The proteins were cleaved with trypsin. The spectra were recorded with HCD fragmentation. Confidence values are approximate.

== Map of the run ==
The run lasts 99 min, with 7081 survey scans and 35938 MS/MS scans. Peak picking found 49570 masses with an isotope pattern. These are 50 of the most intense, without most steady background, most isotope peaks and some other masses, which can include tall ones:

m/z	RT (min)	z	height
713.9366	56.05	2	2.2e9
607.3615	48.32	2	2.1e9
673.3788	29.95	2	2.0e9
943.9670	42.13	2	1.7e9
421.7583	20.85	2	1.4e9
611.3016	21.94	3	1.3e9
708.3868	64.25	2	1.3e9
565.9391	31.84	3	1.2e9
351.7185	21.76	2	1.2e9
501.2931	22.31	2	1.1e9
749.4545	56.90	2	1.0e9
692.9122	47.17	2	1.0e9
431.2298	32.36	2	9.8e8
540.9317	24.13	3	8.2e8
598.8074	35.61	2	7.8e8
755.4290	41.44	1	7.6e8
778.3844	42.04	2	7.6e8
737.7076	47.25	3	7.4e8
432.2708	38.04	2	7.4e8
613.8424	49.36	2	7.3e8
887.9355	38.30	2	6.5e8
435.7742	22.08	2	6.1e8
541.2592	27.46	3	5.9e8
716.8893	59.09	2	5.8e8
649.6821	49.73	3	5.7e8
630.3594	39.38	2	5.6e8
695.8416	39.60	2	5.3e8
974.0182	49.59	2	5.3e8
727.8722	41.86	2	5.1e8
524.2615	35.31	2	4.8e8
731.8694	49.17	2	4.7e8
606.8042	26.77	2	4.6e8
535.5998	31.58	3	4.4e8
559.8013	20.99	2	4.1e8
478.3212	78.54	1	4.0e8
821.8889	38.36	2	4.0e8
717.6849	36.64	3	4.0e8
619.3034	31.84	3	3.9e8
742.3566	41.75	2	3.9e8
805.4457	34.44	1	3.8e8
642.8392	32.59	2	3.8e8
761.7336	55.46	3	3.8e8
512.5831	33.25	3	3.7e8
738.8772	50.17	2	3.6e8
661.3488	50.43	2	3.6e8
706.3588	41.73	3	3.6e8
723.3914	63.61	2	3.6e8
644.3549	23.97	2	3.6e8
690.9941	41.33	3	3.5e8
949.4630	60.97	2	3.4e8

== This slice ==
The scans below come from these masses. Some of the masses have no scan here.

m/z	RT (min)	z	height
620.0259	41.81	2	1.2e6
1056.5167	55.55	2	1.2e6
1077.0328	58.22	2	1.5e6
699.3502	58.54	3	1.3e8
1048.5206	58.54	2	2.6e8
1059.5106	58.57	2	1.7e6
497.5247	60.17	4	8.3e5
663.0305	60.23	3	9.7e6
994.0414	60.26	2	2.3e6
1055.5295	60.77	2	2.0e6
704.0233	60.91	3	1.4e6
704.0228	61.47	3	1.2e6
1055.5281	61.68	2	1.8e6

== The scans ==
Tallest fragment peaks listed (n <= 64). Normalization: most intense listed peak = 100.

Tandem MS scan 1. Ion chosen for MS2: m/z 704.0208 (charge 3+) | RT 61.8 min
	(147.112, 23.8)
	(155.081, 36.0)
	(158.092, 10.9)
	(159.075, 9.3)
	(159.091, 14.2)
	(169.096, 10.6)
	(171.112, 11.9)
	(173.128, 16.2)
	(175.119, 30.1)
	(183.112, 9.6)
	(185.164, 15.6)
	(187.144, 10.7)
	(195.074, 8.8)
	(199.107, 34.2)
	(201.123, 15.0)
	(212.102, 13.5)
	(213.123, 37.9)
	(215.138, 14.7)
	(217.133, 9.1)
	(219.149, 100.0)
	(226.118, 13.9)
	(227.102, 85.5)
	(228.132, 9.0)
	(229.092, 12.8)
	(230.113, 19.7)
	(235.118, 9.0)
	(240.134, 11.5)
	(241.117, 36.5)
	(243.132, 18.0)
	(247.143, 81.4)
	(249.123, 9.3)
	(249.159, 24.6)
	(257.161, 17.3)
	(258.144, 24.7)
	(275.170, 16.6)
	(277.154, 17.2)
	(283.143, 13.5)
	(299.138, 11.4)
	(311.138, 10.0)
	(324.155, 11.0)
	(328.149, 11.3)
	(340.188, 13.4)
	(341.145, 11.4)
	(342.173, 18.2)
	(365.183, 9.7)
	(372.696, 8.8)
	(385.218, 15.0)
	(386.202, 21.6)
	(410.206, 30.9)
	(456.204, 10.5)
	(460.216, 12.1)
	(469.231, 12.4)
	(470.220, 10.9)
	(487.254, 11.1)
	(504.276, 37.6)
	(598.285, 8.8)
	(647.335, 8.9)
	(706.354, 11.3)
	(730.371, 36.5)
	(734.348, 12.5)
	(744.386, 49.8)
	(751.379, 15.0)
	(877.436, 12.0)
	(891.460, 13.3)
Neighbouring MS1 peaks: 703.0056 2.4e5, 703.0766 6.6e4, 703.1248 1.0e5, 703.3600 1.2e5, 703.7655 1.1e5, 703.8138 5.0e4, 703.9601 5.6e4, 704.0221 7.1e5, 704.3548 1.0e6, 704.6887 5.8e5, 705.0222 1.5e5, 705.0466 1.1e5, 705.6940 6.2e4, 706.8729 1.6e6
Matched peaks: y1 at 147.112; y2 at 275.170; y4 at 504.276; y5 at 647.335; y6 at 744.386; y6^2 at 372.696; y7 at 891.460; b2 at 247.143; b3 at 410.206; b7 at 751.379; y2-H2O at 257.161; y2-NH3 at 258.144; y3-H2O at 385.218; y3-NH3 at 386.202; y4-NH3 at 487.254; b7-NH3 at 734.348; a2 at 219.149; LGG internal at 228.132; GGN internal at 229.092; PEI internal at 340.188; NPE internal at 341.145; LGGN internal at 342.173; PEIE internal at 469.231; PE(me)TQ internal at 470.220; PE(me)TQQ internal at 598.285
Best match: VFYLGGNPEIEFPE(me)TQQK - 85%

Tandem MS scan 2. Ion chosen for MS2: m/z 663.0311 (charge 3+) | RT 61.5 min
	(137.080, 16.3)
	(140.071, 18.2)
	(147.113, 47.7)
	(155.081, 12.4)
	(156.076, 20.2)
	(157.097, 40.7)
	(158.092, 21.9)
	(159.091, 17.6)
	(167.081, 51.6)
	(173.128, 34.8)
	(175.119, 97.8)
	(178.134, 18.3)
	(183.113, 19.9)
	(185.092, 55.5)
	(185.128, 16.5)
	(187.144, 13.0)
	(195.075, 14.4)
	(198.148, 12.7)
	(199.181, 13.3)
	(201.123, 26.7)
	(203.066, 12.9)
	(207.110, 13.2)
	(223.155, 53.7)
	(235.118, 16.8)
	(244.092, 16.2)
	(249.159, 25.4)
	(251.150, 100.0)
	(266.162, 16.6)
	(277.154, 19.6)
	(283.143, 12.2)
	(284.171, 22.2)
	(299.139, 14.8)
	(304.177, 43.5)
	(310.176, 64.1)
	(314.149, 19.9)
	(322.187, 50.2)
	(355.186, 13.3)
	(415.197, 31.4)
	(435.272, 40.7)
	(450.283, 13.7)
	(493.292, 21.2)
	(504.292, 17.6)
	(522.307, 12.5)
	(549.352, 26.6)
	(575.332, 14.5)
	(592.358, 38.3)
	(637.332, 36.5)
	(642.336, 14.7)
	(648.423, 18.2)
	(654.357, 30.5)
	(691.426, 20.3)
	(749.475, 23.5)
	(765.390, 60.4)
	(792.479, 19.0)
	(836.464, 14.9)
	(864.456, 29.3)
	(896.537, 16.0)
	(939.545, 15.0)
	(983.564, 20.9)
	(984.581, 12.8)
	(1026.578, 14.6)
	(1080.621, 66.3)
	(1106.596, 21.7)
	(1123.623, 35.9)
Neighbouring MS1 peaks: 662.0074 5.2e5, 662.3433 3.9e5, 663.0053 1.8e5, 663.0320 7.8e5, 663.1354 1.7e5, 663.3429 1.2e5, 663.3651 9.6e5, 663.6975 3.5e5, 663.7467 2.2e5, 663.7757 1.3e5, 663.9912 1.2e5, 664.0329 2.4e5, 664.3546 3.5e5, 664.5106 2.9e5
Matched peaks: y1 at 175.119; y3 at 493.292; y4 at 592.358; y5 at 691.426; y6 at 792.479; y7 at 939.545; y8 at 1026.578; y9 at 1123.623; b2 at 251.150; b3 at 322.187; b4 at 435.272; b5 at 522.307; b6 at 637.332; b7 at 765.390; b8 at 864.456; y1-NH3 at 158.092; y4-NH3 at 575.332; y9-NH3 at 1106.596; b3-H2O at 304.177; b5-H2O at 504.292; a2 at 223.155; a8 at 836.464; PS-CO internal at 157.097; PS-H2O internal at 167.081; LS-CO internal at 173.128; LS-H2O internal at 183.113; PS internal at 185.092; LA internal at 185.128; LS internal at 201.123; SD internal at 203.066; DQ internal at 244.092
Best match: HLALSDQVPSFTVVFK(carb)R - 85%

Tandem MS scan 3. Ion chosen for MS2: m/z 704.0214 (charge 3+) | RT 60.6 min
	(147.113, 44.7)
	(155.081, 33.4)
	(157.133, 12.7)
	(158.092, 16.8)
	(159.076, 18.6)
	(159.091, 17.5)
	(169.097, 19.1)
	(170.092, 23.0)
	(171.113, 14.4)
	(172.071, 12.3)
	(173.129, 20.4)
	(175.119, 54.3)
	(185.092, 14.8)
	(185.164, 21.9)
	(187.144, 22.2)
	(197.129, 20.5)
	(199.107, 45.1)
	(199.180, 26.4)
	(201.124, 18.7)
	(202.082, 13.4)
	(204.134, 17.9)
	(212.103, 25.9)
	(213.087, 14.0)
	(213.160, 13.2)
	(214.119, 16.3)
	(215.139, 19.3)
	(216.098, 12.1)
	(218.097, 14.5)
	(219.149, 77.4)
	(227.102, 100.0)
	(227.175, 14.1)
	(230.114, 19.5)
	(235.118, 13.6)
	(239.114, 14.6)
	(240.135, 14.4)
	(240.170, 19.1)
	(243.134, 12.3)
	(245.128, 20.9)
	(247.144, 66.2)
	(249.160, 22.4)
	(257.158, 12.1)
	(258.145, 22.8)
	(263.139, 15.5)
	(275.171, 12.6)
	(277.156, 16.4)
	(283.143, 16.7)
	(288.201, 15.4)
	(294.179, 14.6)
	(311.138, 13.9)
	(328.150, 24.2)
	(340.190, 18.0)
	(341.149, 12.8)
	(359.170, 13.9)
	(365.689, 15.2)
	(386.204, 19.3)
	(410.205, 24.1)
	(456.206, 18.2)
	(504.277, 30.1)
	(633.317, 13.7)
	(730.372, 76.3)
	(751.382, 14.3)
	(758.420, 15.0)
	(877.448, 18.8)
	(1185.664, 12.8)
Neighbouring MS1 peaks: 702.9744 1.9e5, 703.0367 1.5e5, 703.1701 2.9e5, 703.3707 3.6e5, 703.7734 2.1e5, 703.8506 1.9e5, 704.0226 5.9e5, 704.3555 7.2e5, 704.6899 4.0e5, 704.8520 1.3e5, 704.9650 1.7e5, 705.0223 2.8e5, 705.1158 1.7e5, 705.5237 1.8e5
Matched peaks: y1 at 147.113; y2 at 275.171; y4 at 504.277; y5 at 633.317; y6 at 730.372; y6^2 at 365.689; y7 at 877.448; b2 at 247.144; b3 at 410.205; b7 at 751.382; y2-NH3 at 258.145; y3-NH3 at 386.204; a2 at 219.149; PET internal at 328.150; PETQ internal at 456.206
Best match: VFYLGGNPEIE(me)FPETQQK - 45%; or VFYLGGNPE(me)IEFPETQQK - 45%
Localization is not certain.

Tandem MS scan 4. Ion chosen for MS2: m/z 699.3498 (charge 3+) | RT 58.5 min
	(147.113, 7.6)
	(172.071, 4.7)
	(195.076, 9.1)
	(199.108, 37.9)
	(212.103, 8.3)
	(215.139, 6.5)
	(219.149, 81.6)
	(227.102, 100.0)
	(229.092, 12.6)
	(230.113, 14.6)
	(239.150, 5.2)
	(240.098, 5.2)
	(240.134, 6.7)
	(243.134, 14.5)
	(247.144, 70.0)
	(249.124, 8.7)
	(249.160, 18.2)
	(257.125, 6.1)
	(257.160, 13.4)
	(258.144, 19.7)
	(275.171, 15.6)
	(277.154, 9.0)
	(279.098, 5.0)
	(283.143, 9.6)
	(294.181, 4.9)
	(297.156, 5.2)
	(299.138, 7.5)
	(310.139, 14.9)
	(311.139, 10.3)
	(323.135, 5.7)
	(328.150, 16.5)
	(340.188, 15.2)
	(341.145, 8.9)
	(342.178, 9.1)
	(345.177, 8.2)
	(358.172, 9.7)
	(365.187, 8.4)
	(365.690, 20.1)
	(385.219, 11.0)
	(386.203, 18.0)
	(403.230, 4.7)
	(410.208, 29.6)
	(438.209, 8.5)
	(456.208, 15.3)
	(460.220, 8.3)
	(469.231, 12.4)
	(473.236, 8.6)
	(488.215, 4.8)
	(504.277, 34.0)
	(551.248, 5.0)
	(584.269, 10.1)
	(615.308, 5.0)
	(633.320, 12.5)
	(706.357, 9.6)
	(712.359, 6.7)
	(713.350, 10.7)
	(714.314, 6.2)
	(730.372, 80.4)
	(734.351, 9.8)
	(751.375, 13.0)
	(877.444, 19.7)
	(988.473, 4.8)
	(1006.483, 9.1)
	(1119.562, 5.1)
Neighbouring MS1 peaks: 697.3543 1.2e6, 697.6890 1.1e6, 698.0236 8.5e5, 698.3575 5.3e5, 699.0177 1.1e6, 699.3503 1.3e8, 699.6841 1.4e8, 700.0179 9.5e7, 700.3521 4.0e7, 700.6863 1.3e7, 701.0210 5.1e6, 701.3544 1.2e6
Compared with scan 1, the neutral mass is about 14.01 Da lighter. The peaks in common include that scan's b2, b3, b7, y1, y2 and y4. Shifted by that mass, divided by the ion's charge: that scan's y5 to 633.320, y6 to 730.372, y6^2 to 365.690, y7 to 877.444.
Matched peaks: y1 at 147.113; y2 at 275.171; y3 at 403.230; y4 at 504.277; y5 at 633.320; y6 at 730.372; y6^2 at 365.690; y7 at 877.444; y8 at 1006.483; y9 at 1119.562; b2 at 247.144; b3 at 410.208; b7 at 751.375; y2-H2O at 257.160; y2-NH3 at 258.144; y3-H2O at 385.219; y3-NH3 at 386.203; y5-H2O at 615.308; y6-H2O at 712.359; y6-NH3 at 713.350; y8-H2O at 988.473; b7-NH3 at 734.351; a2 at 219.149; GN internal at 172.071; PE-CO internal at 199.108; NP internal at 212.103; EI-CO internal at 215.139; PE internal at 227.102; GGN internal at 229.092; TQ internal at 230.113; EI internal at 243.134; YL-CO internal at 249.160; QQ internal at 257.125; YL internal at 277.154; FY-CO internal at 283.143; PET-H2O internal at 310.139; FY internal at 311.139; NPE-H2O internal at 323.135; PET internal at 328.150; PEI internal at 340.188; NPE internal at 341.145; LGGN internal at 342.178; TQQ internal at 358.172; PETQ internal at 456.208; PEIE internal at 469.231; PETQQ internal at 584.269
Best match: VFYLGGNPEIEFPETQQK - 99%

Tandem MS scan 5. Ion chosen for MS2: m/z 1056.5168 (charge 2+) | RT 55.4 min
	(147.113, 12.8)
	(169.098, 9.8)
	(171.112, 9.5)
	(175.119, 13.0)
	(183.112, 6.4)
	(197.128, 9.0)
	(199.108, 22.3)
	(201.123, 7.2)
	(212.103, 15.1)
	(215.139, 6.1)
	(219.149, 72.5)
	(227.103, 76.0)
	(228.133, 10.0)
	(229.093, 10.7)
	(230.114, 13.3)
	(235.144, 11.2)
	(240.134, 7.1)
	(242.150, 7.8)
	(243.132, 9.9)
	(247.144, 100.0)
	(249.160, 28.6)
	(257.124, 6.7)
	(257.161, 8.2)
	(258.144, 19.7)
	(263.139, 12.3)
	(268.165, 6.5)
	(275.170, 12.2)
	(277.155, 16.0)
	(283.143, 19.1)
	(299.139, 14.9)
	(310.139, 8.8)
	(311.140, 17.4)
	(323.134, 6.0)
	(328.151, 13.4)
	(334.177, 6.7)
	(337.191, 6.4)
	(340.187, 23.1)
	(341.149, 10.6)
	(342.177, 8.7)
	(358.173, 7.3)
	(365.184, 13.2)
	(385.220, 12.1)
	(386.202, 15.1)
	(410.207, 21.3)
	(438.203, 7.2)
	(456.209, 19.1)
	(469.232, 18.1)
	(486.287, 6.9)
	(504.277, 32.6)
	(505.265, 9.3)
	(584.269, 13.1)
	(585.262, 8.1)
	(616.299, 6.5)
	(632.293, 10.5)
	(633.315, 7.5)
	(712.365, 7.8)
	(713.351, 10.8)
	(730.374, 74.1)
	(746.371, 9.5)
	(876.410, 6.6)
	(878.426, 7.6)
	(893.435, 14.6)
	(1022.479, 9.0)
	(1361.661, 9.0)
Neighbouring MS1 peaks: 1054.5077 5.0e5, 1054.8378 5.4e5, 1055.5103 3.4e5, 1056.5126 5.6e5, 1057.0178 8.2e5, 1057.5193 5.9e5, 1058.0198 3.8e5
Matched peaks: no assignments
Best match: unknown

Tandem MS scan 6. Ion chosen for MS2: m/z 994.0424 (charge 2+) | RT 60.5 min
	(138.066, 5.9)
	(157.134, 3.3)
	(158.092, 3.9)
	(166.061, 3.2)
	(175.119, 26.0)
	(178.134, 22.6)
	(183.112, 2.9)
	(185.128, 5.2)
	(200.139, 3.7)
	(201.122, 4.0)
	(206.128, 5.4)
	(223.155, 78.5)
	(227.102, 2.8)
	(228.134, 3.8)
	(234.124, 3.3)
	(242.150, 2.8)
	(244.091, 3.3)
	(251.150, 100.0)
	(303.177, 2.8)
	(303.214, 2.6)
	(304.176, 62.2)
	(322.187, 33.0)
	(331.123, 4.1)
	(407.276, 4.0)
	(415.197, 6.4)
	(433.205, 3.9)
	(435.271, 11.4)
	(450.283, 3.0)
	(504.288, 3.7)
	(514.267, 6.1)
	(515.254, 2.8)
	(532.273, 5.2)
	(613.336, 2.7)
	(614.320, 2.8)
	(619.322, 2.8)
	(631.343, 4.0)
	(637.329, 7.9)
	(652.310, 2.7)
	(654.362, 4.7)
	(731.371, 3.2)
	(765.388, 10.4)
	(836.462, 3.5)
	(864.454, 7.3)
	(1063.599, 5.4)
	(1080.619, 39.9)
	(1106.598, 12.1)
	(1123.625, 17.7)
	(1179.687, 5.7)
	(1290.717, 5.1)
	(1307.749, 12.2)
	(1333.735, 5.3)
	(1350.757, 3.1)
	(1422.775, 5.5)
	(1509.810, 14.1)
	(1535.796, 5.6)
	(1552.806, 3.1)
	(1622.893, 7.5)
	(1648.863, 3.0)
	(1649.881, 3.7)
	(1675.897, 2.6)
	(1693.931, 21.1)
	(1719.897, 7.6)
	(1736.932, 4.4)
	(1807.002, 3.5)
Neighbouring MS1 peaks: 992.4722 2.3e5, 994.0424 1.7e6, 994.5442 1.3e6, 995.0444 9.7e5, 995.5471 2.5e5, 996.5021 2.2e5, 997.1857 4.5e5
Matched peaks: no assignments
Best match: unknown

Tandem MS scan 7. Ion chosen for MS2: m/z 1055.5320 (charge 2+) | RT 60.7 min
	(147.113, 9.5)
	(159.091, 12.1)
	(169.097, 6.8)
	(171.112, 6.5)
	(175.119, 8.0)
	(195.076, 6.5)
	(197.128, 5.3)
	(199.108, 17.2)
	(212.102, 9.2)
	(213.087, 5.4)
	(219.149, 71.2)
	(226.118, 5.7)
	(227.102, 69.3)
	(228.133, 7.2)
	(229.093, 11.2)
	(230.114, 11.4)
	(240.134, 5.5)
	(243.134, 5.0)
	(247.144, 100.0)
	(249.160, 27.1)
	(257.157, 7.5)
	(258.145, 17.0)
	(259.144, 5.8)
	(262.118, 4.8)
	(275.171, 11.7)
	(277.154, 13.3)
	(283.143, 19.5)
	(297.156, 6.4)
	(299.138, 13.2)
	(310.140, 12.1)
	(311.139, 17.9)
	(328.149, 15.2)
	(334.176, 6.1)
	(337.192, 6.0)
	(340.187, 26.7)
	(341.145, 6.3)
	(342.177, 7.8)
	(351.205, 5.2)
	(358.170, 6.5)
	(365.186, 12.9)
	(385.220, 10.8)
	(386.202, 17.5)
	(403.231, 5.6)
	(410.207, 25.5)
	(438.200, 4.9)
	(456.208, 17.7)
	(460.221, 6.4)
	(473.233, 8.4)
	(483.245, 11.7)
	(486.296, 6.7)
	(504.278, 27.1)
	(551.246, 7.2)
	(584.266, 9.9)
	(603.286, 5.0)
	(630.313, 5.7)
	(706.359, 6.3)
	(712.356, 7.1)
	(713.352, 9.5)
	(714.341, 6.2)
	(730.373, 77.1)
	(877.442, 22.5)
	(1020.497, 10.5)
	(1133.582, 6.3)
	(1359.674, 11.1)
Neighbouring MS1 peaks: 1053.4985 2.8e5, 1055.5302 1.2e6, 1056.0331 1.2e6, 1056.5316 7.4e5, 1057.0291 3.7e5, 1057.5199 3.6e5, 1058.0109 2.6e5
Same neutral mass as scan 1, at another charge. A modification may sit on another residue here, which would move the fragments between the two sites. Shared peaks include that scan's b2, b3, y1, y2 and y4.
Matched peaks: y1 at 147.113; y2 at 275.171; y3 at 403.231; y4 at 504.278; y6 at 730.373; y7 at 877.442; y8 at 1020.497; y9 at 1133.582; y11 at 1359.674; b2 at 247.144; b3 at 410.207; y2-NH3 at 258.145; y3-H2O at 385.220; y3-NH3 at 386.202; y6-H2O at 712.356; y6-NH3 at 713.352; a2 at 219.149; LG internal at 171.112; PE-CO internal at 199.108; NP internal at 212.102; PE internal at 227.102; LGG internal at 228.133; GGN internal at 229.093; TQ internal at 230.114; EI internal at 243.134; YL-CO internal at 249.160; YL internal at 277.154; FY-CO internal at 283.143; PET-H2O internal at 310.140; FY internal at 311.139; PET internal at 328.149; YLG internal at 334.176; PEI internal at 340.187; NPE internal at 341.145; LGGN internal at 342.177; TQQ internal at 358.170; PETQ internal at 456.208; PEIE(me) internal at 483.245; PETQQ internal at 584.266; PEIE(me)F internal at 630.313
Best match: VFYLGGNPEIE(me)FPETQQK - 90%

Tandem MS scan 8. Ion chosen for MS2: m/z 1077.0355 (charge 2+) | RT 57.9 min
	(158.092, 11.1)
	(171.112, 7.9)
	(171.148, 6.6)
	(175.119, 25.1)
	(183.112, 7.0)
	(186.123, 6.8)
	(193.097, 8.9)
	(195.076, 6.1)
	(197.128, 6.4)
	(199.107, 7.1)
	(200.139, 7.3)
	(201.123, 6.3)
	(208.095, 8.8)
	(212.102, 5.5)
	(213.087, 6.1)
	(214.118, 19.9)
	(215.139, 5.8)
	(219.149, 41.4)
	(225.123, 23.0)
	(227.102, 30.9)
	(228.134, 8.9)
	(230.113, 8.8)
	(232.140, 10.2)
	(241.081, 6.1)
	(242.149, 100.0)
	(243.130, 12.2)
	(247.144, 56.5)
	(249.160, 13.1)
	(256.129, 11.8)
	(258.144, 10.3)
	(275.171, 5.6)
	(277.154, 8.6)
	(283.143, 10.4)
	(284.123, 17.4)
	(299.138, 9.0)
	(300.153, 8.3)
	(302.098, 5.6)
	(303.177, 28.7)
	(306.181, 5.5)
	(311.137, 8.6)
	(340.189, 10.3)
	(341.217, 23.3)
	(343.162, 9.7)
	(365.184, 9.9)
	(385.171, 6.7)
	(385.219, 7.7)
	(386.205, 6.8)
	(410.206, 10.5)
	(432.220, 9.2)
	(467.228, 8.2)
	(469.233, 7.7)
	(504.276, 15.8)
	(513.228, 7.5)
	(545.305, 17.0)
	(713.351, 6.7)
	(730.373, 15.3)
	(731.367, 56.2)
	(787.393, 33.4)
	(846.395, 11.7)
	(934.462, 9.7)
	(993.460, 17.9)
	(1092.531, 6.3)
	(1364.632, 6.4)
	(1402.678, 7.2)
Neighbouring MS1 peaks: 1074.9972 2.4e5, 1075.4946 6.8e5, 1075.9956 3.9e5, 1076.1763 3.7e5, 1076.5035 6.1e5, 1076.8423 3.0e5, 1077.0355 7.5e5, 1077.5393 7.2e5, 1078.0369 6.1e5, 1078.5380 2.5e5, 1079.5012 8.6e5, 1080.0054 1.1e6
Matched peaks: y2 at 275.171; y4 at 504.276; y6 at 787.393; y7 at 934.462; y11 at 1402.678; b2 at 247.144; b3 at 410.206; y2-NH3 at 258.144; y3-H2O at 385.219; y3-NH3 at 386.205; a2 at 219.149; LGG internal at 228.134; PE(cam)T internal at 385.171; PE(cam)TQ internal at 513.228; PEIEFP internal at 713.351
Best match: VFYLGGNPEIEFPE(cam)TQQK - 35%

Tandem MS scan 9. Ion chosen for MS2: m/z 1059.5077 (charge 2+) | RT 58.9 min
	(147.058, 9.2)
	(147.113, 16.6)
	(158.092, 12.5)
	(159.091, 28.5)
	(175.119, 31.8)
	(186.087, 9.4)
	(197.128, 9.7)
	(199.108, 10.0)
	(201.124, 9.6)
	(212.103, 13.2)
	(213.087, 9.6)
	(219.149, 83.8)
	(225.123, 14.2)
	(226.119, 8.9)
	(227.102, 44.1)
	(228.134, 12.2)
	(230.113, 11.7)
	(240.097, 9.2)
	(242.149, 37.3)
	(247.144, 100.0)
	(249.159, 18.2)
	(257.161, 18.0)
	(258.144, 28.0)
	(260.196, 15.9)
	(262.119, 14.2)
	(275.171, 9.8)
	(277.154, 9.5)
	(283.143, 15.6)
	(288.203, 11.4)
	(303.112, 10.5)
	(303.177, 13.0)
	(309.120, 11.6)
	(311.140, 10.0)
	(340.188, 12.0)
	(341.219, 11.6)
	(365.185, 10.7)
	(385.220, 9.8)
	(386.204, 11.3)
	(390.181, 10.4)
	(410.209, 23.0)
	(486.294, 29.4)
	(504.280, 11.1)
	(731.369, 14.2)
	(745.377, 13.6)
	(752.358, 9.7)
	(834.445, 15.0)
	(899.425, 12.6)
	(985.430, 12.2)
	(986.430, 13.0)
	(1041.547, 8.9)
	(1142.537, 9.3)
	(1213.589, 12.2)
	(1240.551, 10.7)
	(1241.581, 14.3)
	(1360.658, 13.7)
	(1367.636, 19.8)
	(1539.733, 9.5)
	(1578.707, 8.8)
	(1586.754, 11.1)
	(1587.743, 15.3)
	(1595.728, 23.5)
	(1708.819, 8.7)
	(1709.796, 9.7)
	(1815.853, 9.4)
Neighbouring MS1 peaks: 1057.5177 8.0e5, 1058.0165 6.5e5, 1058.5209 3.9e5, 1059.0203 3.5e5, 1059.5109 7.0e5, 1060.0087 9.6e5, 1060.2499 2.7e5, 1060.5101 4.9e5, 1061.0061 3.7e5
Matched peaks: y1 at 147.113; y2 at 275.171; y4 at 504.280; y11 at 1367.636; y14 at 1595.728; y15 at 1708.819; b2 at 247.144; b3 at 410.209; b11 at 1241.581; y2-H2O at 257.161; y2-NH3 at 258.144; y3-H2O at 385.220; y3-NH3 at 386.204; y14-NH3 at 1578.707; a2 at 219.149; a11 at 1213.589; LGG internal at 228.134
Best match: VFYLGGNPEIEFPETQQK and a sodium ion in place of a proton (+21.982 Da), position not fixed by the fragments - 40%

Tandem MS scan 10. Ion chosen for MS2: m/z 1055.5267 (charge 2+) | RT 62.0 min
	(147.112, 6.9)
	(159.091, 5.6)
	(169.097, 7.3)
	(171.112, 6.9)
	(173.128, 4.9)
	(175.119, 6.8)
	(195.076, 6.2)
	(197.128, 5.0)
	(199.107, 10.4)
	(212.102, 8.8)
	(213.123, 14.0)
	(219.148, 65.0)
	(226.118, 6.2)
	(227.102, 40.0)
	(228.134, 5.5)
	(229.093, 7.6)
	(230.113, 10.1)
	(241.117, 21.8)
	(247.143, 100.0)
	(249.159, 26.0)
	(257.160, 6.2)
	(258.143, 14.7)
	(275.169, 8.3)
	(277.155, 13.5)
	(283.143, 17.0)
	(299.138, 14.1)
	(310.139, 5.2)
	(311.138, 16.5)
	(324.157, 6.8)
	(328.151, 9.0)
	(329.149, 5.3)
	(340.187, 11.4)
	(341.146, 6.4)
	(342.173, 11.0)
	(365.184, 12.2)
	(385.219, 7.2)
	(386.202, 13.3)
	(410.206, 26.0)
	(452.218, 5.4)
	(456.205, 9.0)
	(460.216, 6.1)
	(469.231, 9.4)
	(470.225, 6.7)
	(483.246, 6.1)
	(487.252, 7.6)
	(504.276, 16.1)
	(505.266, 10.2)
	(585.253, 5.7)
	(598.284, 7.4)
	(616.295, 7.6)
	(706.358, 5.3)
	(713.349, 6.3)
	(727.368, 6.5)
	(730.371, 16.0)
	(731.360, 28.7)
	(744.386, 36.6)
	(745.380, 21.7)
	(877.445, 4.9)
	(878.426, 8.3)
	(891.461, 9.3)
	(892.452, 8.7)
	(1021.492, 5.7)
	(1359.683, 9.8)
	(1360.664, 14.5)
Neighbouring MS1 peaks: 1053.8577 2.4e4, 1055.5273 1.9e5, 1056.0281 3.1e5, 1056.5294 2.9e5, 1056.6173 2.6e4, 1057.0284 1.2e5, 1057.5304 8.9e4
Matched peaks: y1 at 147.112; y2 at 275.169; y4 at 504.276; y6 at 744.386; y7 at 891.461; y11 at 1359.683; b2 at 247.143; b3 at 410.206; y2-H2O at 257.160; y2-NH3 at 258.143; y3-H2O at 385.219; y3-NH3 at 386.202; y4-NH3 at 487.252; a2 at 219.148; LGG internal at 228.134; GGN internal at 229.093; PEI internal at 340.187; NPE internal at 341.146; LGGN internal at 342.173; PEIE internal at 469.231; PE(me)TQ internal at 470.225; PE(me)TQQ internal at 598.284; PEIEF internal at 616.295; PEIEFP internal at 713.349
Best match: VFYLGGNPEIEFPE(me)TQQK - 25%; or VFYLGGNPE(me)IEFPETQQK - 5%; or VFYLGGNPEIE(me)FPETQQK - 5%
Localization is not certain.

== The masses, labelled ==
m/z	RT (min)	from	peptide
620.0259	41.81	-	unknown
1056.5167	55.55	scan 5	unknown
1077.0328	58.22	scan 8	VFYLGGNPEIEFPE(cam)TQQK (only a guess)
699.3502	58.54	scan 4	VFYLGGNPEIEFPETQQK
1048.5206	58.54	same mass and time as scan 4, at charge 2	VFYLGGNPEIEFPETQQK
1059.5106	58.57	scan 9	VFYLGGNPEIEFPETQQK with a sodium ion in place of a proton (+21.982 Da); the site is not settled (only a guess)
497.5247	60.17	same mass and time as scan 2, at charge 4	HLALSDQVPSFTVVFK(carb)R
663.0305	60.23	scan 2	HLALSDQVPSFTVVFK(carb)R
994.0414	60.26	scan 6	unknown
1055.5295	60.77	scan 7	VFYLGGNPEIE(me)FPETQQK
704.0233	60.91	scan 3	VFYLGGNPEIE(me)FPETQQK (site uncertain)
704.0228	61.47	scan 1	VFYLGGNPEIEFPE(me)TQQK
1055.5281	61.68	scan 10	VFYLGGNPEIEFPE(me)TQQK (only a guess)